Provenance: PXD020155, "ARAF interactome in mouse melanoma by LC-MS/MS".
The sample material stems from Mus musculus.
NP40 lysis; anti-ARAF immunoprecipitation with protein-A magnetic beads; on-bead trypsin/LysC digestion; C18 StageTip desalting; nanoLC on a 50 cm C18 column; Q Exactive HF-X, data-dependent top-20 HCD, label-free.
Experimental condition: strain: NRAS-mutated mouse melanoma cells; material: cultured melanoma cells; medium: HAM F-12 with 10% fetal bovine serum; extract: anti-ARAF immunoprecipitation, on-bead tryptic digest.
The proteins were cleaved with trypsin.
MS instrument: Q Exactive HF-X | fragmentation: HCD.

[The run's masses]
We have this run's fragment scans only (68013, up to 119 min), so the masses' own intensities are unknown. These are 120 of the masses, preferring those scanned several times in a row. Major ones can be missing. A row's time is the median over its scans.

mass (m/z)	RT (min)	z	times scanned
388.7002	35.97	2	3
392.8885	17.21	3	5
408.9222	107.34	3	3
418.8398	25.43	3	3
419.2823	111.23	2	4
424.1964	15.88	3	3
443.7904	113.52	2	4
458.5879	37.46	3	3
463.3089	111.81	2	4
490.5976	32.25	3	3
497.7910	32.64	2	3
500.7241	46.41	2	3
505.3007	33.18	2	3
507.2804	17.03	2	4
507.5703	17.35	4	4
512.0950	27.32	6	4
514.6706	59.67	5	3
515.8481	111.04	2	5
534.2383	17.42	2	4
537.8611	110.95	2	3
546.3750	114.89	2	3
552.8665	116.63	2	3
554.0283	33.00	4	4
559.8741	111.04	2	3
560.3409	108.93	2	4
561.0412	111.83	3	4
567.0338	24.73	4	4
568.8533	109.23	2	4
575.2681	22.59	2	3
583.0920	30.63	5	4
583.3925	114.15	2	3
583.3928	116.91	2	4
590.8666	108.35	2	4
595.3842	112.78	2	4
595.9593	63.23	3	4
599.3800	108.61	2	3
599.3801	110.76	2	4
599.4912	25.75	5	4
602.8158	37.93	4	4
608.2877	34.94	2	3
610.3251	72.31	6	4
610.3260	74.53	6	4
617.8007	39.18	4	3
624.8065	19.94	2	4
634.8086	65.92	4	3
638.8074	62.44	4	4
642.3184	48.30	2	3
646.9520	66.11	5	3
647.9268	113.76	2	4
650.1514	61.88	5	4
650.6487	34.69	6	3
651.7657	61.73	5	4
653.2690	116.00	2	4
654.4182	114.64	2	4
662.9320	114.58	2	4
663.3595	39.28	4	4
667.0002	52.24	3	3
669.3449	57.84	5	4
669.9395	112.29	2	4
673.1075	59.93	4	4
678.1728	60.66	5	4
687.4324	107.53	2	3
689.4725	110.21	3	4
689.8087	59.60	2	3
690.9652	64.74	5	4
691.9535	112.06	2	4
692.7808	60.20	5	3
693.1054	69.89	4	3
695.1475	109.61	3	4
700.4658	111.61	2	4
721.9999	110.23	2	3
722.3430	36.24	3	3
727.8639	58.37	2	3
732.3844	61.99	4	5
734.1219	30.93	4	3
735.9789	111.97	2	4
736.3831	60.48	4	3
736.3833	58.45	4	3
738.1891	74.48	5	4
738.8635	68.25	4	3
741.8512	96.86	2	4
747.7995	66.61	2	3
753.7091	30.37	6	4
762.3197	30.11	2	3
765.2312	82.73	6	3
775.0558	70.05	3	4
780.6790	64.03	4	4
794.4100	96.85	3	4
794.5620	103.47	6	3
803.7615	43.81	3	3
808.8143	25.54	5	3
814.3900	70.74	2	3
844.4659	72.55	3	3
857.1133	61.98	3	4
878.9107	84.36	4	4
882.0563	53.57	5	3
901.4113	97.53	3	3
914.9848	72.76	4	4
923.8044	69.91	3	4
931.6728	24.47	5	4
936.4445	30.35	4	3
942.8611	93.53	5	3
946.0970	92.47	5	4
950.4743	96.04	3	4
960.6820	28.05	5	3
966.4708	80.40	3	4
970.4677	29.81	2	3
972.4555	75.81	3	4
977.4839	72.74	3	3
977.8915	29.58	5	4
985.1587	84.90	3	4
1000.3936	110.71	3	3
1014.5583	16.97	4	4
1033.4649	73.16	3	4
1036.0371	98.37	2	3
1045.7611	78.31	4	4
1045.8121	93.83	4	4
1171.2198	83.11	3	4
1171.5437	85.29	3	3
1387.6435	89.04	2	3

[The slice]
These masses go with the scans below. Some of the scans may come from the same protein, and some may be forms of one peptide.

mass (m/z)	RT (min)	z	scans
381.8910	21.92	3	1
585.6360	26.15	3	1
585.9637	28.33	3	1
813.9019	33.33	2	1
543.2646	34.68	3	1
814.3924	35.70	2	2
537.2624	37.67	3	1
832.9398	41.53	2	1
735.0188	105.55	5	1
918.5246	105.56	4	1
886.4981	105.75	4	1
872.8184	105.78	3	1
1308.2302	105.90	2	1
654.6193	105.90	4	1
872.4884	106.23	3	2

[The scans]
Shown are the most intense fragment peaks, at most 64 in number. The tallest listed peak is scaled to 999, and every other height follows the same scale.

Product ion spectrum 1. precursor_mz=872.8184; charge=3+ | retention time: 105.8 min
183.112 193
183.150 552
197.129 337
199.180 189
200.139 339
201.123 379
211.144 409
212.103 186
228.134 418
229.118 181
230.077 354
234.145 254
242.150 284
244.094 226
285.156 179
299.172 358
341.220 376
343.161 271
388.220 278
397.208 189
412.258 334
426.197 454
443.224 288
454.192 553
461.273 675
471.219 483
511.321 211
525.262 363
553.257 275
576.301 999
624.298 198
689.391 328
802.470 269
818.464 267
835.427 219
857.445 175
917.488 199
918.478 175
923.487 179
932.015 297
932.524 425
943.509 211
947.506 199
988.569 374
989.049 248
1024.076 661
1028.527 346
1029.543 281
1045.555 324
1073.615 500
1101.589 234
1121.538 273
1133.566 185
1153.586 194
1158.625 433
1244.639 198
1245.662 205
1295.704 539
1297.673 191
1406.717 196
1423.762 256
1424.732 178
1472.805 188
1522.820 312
Match: GADNLVAINLIVQHIQDILN[Deamidated]GGLSK [99%]
Annotation:
234.145	y2 +SK
461.273	y5 +GGL
576.301	y6 +N[Deamidated]
689.391	y7 +L
802.470	y8 +I
917.488	y9 +D
1045.555	y10 +Q
1158.625	y11 +I
1295.704	y12 +H
1423.762	y13 +Q
1522.820	y14 +V
818.464	y15^2 +I
932.015	y17^2 +NL
988.569	y18^2 +I
1024.076	y19^2 +A
1073.615	y20^2 +V
244.094	b3 +GAD
471.219	b5 +NL
1028.527	y10-NH3
1406.717	y13-NH3
454.192	b5-NH3
553.257	b6-NH3
624.298	b7-NH3
443.224	a5
183.112	int(LS-H2O)
200.139	int(NL-CO)
201.123	int(LS)
228.134	int(NL)
229.118	int(DI)
230.077	int(DN)
242.150	int(IQ)
299.172	int(AIN)
341.220	int(INL)
343.161	int(DNL)
412.258	int(AINL)
932.524	y17^2 isotope

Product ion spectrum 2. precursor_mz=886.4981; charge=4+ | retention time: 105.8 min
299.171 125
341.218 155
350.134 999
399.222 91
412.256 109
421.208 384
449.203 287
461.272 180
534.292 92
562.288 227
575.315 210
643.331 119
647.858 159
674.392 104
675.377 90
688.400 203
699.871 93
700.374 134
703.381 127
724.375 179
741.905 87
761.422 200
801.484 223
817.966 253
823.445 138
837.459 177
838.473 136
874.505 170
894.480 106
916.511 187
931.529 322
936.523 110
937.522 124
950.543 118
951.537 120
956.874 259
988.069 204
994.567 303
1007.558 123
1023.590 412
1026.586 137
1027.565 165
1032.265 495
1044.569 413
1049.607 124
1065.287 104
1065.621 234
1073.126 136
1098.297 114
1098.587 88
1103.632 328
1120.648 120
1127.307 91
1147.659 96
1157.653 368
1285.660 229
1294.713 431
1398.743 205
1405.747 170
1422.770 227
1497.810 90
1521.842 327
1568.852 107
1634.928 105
Match: YADVIIPRGADNLVAINLIVQHIQDILNGGLSK [99%]
Annotation:
461.272	y5
575.315	y6 +N
688.400	y7 +L
801.484	y8 +I
916.511	y9 +D
1044.569	y10 +Q
1157.653	y11 +I
1294.713	y12 +H
647.858	y12^2
1422.770	y13 +Q
1521.842	y14 +V
761.422	y14^2
1634.928	y15 +I
817.966	y15^2
874.505	y16^2 +L
931.529	y17^2 +N
988.069	y18^2 +I
1023.590	y19^2 +A
1073.126	y20^2 +V
956.874	y27^3
994.567	y28^3 +I
1032.265	y29^3 +I
1065.287	y30^3 +V
1103.632	y31^3 +D
1127.307	y32^3 +A
350.134	b3 +YAD
449.203	b4 +V
562.288	b5 +I
675.377	b6 +I
1285.660	b12
643.331	b12^2
1398.743	b13 +L
699.871	b13^2
1497.810	b14 +V
1568.852	b15 +A
1405.747	y13-NH3
703.381	y13-NH3^2
421.208	a4
534.292	a5
299.171	int(AIN)
341.218	int(INL)
399.222	int(ADVI)
412.256	int(AINL)
700.374	b13^2 isotope
1065.621	y30^3 isotope

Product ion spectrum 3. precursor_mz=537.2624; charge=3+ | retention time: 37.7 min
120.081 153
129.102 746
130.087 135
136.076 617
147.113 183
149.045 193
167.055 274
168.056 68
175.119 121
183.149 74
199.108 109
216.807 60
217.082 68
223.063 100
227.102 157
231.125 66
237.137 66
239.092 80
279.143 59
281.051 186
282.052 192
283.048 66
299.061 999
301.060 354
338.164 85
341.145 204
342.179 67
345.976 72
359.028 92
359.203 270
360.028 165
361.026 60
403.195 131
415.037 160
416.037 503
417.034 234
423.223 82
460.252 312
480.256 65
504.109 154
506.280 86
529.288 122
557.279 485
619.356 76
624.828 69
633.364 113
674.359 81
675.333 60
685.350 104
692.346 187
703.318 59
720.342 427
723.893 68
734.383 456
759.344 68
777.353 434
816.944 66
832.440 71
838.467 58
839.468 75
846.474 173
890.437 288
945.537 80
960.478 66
Match: RQTNGYLN[Ammonia-loss]GYTPSR [40%] / another sequence or form [60%]
Annotation:
175.119	y1 +R
359.203	y3 +PS
460.252	y4 +T
777.353	y7 +N[Ammonia-loss]GY
890.437	y8 +L
557.279	b5
279.143	b5^2
720.342	b6 +Y
342.179	y3-NH3
759.344	y7-H2O
703.318	b6-NH3
529.288	a5
692.346	a6
136.076	immonium Y

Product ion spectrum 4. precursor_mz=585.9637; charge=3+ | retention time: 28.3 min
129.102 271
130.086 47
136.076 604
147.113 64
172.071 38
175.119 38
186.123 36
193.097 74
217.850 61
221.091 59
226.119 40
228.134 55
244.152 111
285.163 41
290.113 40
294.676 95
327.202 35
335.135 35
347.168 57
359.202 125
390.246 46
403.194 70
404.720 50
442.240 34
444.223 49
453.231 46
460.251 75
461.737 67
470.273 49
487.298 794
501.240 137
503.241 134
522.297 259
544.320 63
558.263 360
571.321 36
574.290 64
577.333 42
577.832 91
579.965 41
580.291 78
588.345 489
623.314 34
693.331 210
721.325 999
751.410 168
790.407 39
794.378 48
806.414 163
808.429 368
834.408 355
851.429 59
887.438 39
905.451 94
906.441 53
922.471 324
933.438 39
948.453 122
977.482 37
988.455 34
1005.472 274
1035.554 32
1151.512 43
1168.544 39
Match: RQTN[Deamidated]GYLNGYTPSRK [95%]
Annotation:
147.113	y1 +K
390.246	y3 +SR
487.298	y4 +P
244.152	y4^2
588.345	y5 +T
294.676	y5^2
751.410	y6 +Y
808.429	y7 +G
404.720	y7^2
922.471	y8 +N
461.737	y8^2
1035.554	y9 +L
285.163	b2 +RQ
501.240	b4 +TN[Deamidated]
558.263	b5 +G
721.325	b6 +Y
834.408	b7 +L
948.453	b8 +N
1005.472	b9 +G
503.241	b9^2
1168.544	b10 +Y
129.102	y1-H2O
130.086	y1-NH3
470.273	y4-NH3
571.321	y5-NH3
905.451	y8-NH3
453.231	y8-NH3^2
988.455	b9-NH3
1151.512	b10-NH3
693.331	a6
806.414	a7
977.482	a9
579.965	parent-H2O^3
580.291	parent-NH3^3
172.071	int(NG)
193.097	int(GY-CO)
221.091	int(GY)
228.134	int(LN)
335.135	int(NGY)
442.240	int(TPSR)
136.076	immonium Y

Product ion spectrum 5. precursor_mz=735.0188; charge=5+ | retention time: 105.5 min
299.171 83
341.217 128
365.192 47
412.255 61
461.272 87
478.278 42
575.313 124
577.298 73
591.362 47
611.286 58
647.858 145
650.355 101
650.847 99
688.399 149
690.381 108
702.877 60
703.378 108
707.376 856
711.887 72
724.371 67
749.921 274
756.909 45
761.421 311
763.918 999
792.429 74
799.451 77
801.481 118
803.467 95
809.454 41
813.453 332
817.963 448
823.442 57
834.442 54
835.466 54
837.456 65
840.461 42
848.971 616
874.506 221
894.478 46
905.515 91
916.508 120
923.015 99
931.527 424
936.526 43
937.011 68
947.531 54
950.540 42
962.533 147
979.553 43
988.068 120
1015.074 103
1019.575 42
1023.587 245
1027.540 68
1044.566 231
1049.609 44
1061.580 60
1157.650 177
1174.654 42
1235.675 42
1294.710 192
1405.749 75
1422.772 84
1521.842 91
Relative to scan 2, this peptide measures about 128.09 Da heavier. The peaks in common include scan 2's y13, y14, y14^2, y15^2, y16^2, y17^2, y18^2 and y19^2. Shifted by that mass, divided by the ion's charge: scan 2's b4 to 577.298 (b5 here), b5 to 690.381 (b6 here), b6 to 803.467 (b7 here), b12^2 to 707.376 (b13^2 here), b13^2 to 763.918 (b14^2 here).
Match: KYADVIIPRGADNLVAINLIVQHIQDILNGGLSK [99%]
Annotation:
461.272	y5
575.313	y6 +N
688.399	y7 +L
801.481	y8 +I
916.508	y9 +D
1044.566	y10 +Q
1157.650	y11 +I
1294.710	y12 +H
647.858	y12^2
1422.772	y13 +Q
711.887	y13^2
1521.842	y14 +V
761.421	y14^2
817.963	y15^2 +I
874.506	y16^2 +L
931.527	y17^2 +N
988.068	y18^2 +I
1023.587	y19^2 +A
577.298	b5
690.381	b6 +I
803.467	b7 +I
650.355	b12^2
707.376	b13^2 +N
763.918	b14^2 +L
813.453	b15^2 +V
848.971	b16^2 +A
905.515	b17^2 +I
962.533	b18^2 +N
1027.540	y10-NH3
1405.749	y13-NH3
702.877	y13-H2O^2
703.378	y13-NH3^2
809.454	y15-NH3^2
923.015	y17-NH3^2
979.553	y18-NH3^2
1015.074	y19-NH3^2
1235.675	y23-NH3^2
840.461	b16-NH3^2
299.171	int(AIN)
341.217	int(INL)
365.192	int(VQH)
412.255	int(AINL)
478.278	int(IVQH)
611.286	int(PRGADN)

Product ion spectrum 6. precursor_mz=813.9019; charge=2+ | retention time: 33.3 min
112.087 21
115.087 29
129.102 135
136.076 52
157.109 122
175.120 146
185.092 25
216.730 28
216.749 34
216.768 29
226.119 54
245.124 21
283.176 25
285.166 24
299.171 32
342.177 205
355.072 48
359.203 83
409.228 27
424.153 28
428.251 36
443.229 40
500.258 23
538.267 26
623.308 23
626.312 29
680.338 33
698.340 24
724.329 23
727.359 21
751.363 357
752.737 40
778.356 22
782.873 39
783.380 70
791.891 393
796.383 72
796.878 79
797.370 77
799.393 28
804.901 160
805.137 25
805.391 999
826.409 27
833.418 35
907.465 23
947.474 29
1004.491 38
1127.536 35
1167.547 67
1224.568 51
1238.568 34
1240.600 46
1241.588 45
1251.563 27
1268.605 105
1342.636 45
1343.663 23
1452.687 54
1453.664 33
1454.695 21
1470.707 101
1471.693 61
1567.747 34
Match: RQTNGYLNGYTPSR [99%]
Annotation:
175.120	y1 +R
359.203	y3 +PS
623.308	y5 +YT
680.338	y6 +G
907.465	y8 +LN
1127.536	y10 +GY
1241.588	y11 +N
1342.636	y12 +T
1470.707	y13 +Q
285.166	b2 +RQ
500.258	b4 +TN
833.418	b7 +GYL
947.474	b8 +N
1004.491	b9 +G
1167.547	b10 +Y
1268.605	b11 +T
1452.687	b13 +PS
157.109	y1-H2O
245.124	y2-NH3
342.177	y3-NH3
443.229	y4-NH3
1224.568	y11-NH3
1453.664	y13-NH3
1251.563	b11-NH3
1240.600	a11
804.901	parent-H2O^2
805.391	parent-NH3^2
185.092	int(PS)
112.087	immonium R-NH3
136.076	immonium Y

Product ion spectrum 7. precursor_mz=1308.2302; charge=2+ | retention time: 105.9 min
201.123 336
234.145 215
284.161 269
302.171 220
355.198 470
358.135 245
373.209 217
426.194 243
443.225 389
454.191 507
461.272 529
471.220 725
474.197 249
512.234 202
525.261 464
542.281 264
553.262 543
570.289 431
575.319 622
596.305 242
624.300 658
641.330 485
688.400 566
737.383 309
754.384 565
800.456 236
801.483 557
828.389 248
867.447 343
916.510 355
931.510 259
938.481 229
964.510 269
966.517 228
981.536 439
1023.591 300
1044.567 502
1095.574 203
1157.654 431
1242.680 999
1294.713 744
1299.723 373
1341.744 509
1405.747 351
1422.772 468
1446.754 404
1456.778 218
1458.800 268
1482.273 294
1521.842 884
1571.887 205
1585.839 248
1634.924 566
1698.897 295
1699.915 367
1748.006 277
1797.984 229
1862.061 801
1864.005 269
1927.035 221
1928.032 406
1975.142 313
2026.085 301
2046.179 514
Compared with scan 1, the neutral mass is about 0.99 Da lighter. Recurring here: scan 1's b5, y2 and y5. Shifted by that mass: that scan's y6 to 575.319, y7 to 688.400, y8 to 801.483, y9 to 916.510, y10 to 1044.567.
Match: GADNLVAINLIVQHIQDILNGGLSK [99%]
Annotation:
234.145	y2 +SK
461.272	y5 +GGL
575.319	y6 +N
688.400	y7 +L
801.483	y8 +I
916.510	y9 +D
1044.567	y10 +Q
1157.654	y11 +I
1294.713	y12 +H
1422.772	y13 +Q
1521.842	y14 +V
1634.924	y15 +I
1748.006	y16 +L
1862.061	y17 +N
1975.142	y18 +I
2046.179	y19 +A
1023.591	y19^2
358.135	b4
471.220	b5 +L
570.289	b6 +V
641.330	b7 +A
981.536	b10 +INL
1458.800	b14
1571.887	b15 +I
1405.747	y13-NH3
454.191	b5-NH3
553.262	b6-NH3
624.300	b7-NH3
737.383	b8-NH3
964.510	b10-NH3
443.225	a5
1299.723	parent-NH3^2
Looks chimeric with: TVTAWDTAIAPLDGEELIVEVLEDVPLTMHNFVRK, charge 3, m/z 1308.02; its peaks: b2 201.123, b3 302.171, b4 373.209, y6 800.456, y10 1242.680, y11 1341.744, y12 1456.778, y14 1698.897, y17 2026.085

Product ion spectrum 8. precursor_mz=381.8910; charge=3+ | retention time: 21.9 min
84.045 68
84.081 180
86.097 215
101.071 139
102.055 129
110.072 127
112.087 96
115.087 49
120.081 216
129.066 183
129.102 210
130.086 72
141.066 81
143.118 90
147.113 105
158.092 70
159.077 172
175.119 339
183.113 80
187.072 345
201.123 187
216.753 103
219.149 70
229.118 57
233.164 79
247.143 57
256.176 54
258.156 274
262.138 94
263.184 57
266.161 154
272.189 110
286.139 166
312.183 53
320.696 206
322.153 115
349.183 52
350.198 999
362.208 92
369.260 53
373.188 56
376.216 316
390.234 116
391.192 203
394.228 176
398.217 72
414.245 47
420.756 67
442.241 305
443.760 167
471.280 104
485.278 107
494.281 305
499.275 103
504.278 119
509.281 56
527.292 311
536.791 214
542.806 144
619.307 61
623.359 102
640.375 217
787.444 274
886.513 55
Match: RVLRDISER [99%]
Annotation:
175.119	y1 +R
391.192	y3 +SE
504.278	y4 +I
619.307	y5 +D
494.281	y8^2 +VLR
256.176	b2 +RV
369.260	b3 +L
263.184	b4^2 +R
320.696	b5^2 +D
420.756	b7^2 +IS
485.278	b8^2 +E
158.092	y1-NH3
120.081	b2-NH3^2
623.359	b5-NH3
312.183	b5-NH3^2
376.216	parent-NH3^3
84.045	immonium E-H2O
86.097	immonium L/I
102.055	immonium E
112.087	immonium R-NH3

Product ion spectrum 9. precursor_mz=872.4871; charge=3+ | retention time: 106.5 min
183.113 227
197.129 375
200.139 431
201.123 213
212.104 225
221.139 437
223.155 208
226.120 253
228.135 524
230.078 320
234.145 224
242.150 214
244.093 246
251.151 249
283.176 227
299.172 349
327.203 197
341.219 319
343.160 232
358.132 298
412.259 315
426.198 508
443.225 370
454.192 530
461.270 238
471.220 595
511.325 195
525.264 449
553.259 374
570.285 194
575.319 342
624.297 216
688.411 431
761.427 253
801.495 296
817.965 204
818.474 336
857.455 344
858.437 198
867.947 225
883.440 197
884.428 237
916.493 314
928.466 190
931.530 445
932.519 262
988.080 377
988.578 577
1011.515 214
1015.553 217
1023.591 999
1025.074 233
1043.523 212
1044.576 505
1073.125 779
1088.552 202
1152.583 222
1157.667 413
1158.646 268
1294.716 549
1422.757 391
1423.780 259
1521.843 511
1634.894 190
Same neutral mass as scan 7, in a different charge state. Recurring here: scan 7's y9, y10, y11, y12, y13, y14, y15 and y19^2.
Match: GADNLVAINLIVQHIQDILNGGLSK [99%]
Annotation:
234.145	y2 +SK
461.270	y5 +GGL
575.319	y6 +N
688.411	y7 +L
801.495	y8 +I
916.493	y9 +D
1044.576	y10 +Q
1157.667	y11 +I
1294.716	y12 +H
1422.757	y13 +Q
1521.843	y14 +V
761.427	y14^2
1634.894	y15 +I
817.965	y15^2
931.530	y17^2 +NL
988.080	y18^2 +I
1023.591	y19^2 +A
1073.125	y20^2 +V
244.093	b3 +GAD
358.132	b4 +N
471.220	b5 +L
570.285	b6 +V
454.192	b5-NH3
553.259	b6-NH3
624.297	b7-NH3
443.225	a5
183.113	int(LS-H2O)
200.139	int(NL-CO)
201.123	int(LS)
223.155	int(HI-CO)
228.135	int(NL)
230.078	int(DN)
242.150	int(IQ)
251.151	int(HI)
299.172	int(AIN)
327.203	int(NLV)
341.219	int(INL)
343.160	int(DNL)
412.259	int(AINL)
818.474	y15^2 isotope
988.578	y18^2 isotope

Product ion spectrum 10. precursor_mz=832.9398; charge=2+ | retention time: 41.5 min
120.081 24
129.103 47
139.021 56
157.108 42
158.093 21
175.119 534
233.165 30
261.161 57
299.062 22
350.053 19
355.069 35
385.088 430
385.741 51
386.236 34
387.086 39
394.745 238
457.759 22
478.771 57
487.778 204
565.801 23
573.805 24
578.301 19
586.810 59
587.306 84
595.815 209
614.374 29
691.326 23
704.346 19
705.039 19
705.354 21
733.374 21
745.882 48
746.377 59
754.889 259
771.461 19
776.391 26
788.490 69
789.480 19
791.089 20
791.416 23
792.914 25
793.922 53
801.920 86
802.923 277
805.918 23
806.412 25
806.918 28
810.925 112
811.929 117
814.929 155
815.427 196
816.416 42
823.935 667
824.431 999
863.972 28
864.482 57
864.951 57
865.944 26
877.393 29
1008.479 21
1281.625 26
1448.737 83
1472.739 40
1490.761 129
Match: LFVDTDADTRLSRR [90%]
Annotation:
175.119	y1 +R
788.490	y6
487.778	y8^2 +AD
595.815	y10^2 +TD
776.391	y13^2 +FVD
261.161	b2 +LF
691.326	b6
877.393	b8 +AD
1490.761	b13
745.882	b13^2
157.108	y1-H2O
158.093	y1-NH3
771.461	y6-NH3
478.771	y8-H2O^2
586.810	y10-H2O^2
587.306	y10-NH3^2
1472.739	b13-H2O
233.165	a2
823.935	parent-H2O^2
824.431	parent-NH3^2
120.081	immonium F

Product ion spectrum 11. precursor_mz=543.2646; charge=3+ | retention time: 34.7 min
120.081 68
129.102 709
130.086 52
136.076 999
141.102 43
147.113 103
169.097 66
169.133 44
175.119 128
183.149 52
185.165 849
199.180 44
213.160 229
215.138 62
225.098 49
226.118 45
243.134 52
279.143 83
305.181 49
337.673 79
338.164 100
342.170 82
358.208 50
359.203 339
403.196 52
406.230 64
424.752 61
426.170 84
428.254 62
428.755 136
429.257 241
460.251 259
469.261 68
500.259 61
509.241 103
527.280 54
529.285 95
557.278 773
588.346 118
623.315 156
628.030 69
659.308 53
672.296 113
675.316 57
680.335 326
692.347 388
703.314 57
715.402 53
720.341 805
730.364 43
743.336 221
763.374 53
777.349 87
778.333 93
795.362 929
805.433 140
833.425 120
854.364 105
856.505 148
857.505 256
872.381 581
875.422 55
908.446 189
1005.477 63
Relative to scan 6, the neutral mass is about 0.98 Da heavier. Recurring here: that scan's b4, b7, y1, y3, y5 and y6. Moved by the same mass: that scan's b9 to 1005.477, y8 to 908.446.
Match: RQTNGYLN[Deamidated]GYTPSR [99%]
Annotation:
175.119	y1 +R
359.203	y3 +PS
460.251	y4 +T
623.315	y5 +Y
680.335	y6 +G
795.362	y7 +N[Deamidated]
908.446	y8 +L
500.259	b4
557.278	b5 +G
279.143	b5^2
720.341	b6 +Y
833.425	b7 +L
1005.477	b9 +N[Deamidated]G
777.349	y7-H2O
778.333	y7-NH3
703.314	b6-NH3
529.285	a5
692.347	a6
805.433	a7
136.076	immonium Y

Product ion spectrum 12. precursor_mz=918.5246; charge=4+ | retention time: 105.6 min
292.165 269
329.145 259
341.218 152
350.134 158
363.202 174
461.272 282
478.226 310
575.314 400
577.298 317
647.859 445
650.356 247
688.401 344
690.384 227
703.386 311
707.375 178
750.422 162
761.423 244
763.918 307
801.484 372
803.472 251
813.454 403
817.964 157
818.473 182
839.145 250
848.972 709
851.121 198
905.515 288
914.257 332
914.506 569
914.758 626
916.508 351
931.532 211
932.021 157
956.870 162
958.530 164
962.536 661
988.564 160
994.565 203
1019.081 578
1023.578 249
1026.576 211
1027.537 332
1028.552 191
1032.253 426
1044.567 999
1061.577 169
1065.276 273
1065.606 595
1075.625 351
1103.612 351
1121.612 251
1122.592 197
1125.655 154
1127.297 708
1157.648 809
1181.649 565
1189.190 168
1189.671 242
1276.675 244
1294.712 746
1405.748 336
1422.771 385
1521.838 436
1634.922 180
Same neutral mass as scan 5, at another charge and at about the same time. Recurring here: that scan's y12, y12^2, y13, y14, y14^2, y15^2, y17^2 and y19^2.
Match: KYADVIIPRGADNLVAINLIVQHIQDILNGGLSK [99%]
Annotation:
461.272	y5
575.314	y6 +N
688.401	y7 +L
801.484	y8 +I
916.508	y9 +D
1044.567	y10 +Q
1157.648	y11 +I
1294.712	y12 +H
647.859	y12^2
1422.771	y13 +Q
1521.838	y14 +V
761.423	y14^2
1634.922	y15 +I
817.964	y15^2
931.532	y17^2 +NL
1023.578	y19^2 +AI
956.870	y27^3
994.565	y28^3 +I
1032.253	y29^3 +I
1065.276	y30^3 +V
1103.612	y31^3 +D
1127.297	y32^3 +A
1181.649	y33^3 +Y
292.165	b2 +KY
363.202	b3 +A
478.226	b4 +D
577.298	b5 +V
690.384	b6 +I
803.472	b7 +I
650.356	b12^2
707.375	b13^2 +N
763.918	b14^2 +L
813.454	b15^2 +V
848.972	b16^2 +A
905.515	b17^2 +I
962.536	b18^2 +N
1019.081	b19^2 +L
1075.625	b20^2 +I
1189.190	b22^2 +VQ
1027.537	y10-NH3
1405.748	y13-NH3
914.257	parent-NH3^4
341.218	int(INL)
350.134	int(YAD)
914.506	parent-NH3^4 isotope
914.758	parent-NH3^4 2nd isotope
1065.606	y30^3 isotope

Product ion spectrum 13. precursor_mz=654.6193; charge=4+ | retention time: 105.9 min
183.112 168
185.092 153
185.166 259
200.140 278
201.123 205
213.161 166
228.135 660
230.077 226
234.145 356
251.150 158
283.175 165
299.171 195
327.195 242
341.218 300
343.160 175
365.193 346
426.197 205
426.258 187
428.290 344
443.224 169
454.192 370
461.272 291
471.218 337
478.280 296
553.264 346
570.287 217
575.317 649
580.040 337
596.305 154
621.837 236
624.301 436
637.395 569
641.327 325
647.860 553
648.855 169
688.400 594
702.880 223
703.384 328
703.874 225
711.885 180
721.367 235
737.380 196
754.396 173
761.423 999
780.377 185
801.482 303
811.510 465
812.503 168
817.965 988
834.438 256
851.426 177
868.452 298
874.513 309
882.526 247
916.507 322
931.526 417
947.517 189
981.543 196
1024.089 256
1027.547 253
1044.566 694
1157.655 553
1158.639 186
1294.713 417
The same neutral mass as scan 7, at another charge and at about the same time. The peaks in common include that scan's y5, y6, y7, y8, y9, y10, y11 and y12.
Match: GADNLVAINLIVQHIQDILNGGLSK [99%]
Annotation:
234.145	y2 +SK
461.272	y5 +GGL
575.317	y6 +N
688.400	y7 +L
801.482	y8 +I
916.507	y9 +D
1044.566	y10 +Q
1157.655	y11 +I
1294.713	y12 +H
647.860	y12^2
711.885	y13^2 +Q
761.423	y14^2 +V
817.965	y15^2 +I
874.513	y16^2 +L
931.526	y17^2 +N
471.218	b5
570.287	b6 +V
641.327	b7 +A
868.452	b9 +IN
981.543	b10 +L
1027.547	y10-NH3
702.880	y13-H2O^2
703.384	y13-NH3^2
454.192	b5-NH3
553.264	b6-NH3
624.301	b7-NH3
737.380	b8-NH3
851.426	b9-NH3
443.224	a5
183.112	int(LS-H2O)
185.166	int(LV-CO)
200.140	int(NL-CO)
201.123	int(LS)
213.161	int(LV)
228.135	int(NL)
230.077	int(DN)
251.150	int(HI)
299.171	int(AIN)
341.218	int(INL)
343.160	int(DNL)
365.193	int(VQH)
478.280	int(IVQH)

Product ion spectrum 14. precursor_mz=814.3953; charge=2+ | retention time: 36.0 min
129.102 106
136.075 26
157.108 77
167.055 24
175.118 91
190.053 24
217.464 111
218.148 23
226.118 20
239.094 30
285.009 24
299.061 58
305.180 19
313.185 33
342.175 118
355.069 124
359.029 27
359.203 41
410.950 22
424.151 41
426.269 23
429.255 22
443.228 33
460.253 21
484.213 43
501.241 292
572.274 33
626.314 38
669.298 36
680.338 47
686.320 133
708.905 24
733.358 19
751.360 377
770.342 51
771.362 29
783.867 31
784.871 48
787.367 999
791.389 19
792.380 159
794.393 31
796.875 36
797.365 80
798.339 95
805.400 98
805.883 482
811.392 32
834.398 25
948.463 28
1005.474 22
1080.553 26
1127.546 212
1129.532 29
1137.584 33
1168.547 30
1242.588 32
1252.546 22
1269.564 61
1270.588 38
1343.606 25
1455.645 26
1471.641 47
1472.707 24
Same neutral mass as scan 11, at another charge. A modification may sit on another residue here, which would move the fragments between the two sites. Shared peaks include scan 11's b9, y1, y3, y4 and y6.
Match: RQTN[Deamidated]GYLNGYTPSR [99%]
Annotation:
175.118	y1 +R
359.203	y3 +PS
460.253	y4 +T
680.338	y6 +GY
794.393	y7 +N
1127.546	y10 +GYL
1242.588	y11 +N[Deamidated]
1343.606	y12 +T
501.241	b4
834.398	b7 +GYL
948.463	b8 +N
1005.474	b9 +G
1168.547	b10 +Y
1269.564	b11 +T
157.108	y1-H2O
342.175	y3-NH3
443.228	y4-NH3
484.213	b4-NH3
1252.546	b11-NH3
805.400	parent-H2O^2
805.883	parent-NH3^2
136.075	immonium Y

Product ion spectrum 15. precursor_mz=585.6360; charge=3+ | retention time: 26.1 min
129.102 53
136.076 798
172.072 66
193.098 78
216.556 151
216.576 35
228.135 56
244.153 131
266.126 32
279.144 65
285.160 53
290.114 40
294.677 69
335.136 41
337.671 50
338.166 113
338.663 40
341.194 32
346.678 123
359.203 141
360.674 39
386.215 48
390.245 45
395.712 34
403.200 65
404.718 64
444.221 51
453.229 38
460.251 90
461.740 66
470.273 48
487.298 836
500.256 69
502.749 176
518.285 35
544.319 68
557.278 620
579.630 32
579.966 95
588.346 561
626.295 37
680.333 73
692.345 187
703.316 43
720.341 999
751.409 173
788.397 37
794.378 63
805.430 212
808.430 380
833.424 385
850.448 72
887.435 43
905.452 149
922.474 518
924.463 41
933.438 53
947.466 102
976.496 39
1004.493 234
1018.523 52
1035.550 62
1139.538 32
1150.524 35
Compared with scan 4, the neutral mass is about 0.98 Da lighter. The peaks in common include scan 4's y5, y5^2, y6, y7, y7^2, y8, y8^2 and y9. Shifted by that mass: that scan's b4 to 500.256, b5 to 557.278, b6 to 720.341, b7 to 833.424, b8 to 947.466.
Match: RQTNGYLNGYTPSRK [99%]
Annotation:
390.245	y3 +SRK
487.298	y4 +P
244.153	y4^2
588.346	y5 +T
294.677	y5^2
751.409	y6 +Y
808.430	y7 +G
404.718	y7^2
922.474	y8 +N
461.740	y8^2
1035.550	y9 +L
518.285	y9^2
386.215	b3 +RQT
500.256	b4 +N
557.278	b5 +G
279.144	b5^2
720.341	b6 +Y
360.674	b6^2
833.424	b7 +L
947.466	b8 +N
1004.493	b9 +G
502.749	b9^2
129.102	y1-H2O
470.273	y4-NH3
395.712	y7-H2O^2
905.452	y8-NH3
453.229	y8-NH3^2
1018.523	y9-NH3
703.316	b6-NH3
1150.524	b10-NH3
626.295	b11-NH3^2
692.345	a6
805.430	a7
976.496	a9
579.630	parent-H2O^3
579.966	parent-NH3^3
172.072	int(NG)
228.135	int(LN)
335.136	int(NGY)
341.194	int(PSR)
136.076	immonium Y

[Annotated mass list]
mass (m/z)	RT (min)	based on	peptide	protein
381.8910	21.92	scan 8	RVLRDISER	Uck2
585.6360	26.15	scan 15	RQTNGYLNGYTPSRK	Uck2
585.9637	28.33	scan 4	RQTN[Deamidated]GYLNGYTPSRK	Uck2
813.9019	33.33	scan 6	RQTNGYLNGYTPSR	Uck2
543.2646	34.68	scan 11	RQTNGYLN[Deamidated]GYTPSR	Uck2
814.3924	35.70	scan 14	RQTN[Deamidated]GYLNGYTPSR	Uck2
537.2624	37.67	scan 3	RQTNGYLN[Ammonia-loss]GYTPSR (only a guess)	Uck2, if the peptide is right
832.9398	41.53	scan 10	LFVDTDADTRLSRR	Uck2
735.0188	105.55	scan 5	KYADVIIPRGADNLVAINLIVQHIQDILNGGLSK	Uck2
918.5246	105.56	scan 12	KYADVIIPRGADNLVAINLIVQHIQDILNGGLSK	Uck2
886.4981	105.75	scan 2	YADVIIPRGADNLVAINLIVQHIQDILNGGLSK	Uck2
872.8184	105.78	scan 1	GADNLVAINLIVQHIQDILN[Deamidated]GGLSK	Uck2
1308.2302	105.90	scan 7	GADNLVAINLIVQHIQDILNGGLSK	Uck2
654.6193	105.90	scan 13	GADNLVAINLIVQHIQDILNGGLSK	Uck2
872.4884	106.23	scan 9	GADNLVAINLIVQHIQDILNGGLSK	Uck2

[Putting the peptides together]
- Scans 1, 2, 4, 5, 6, 7, 8, 9, 10, 11, 12, 13, 14 and 15: 7 peptides of Uridine-cytidine kinase 2 (Uck2, Q99PM9). These scans cover residues 153-174 and 202-250 of its 261 residues. Scan 3 may belong here too.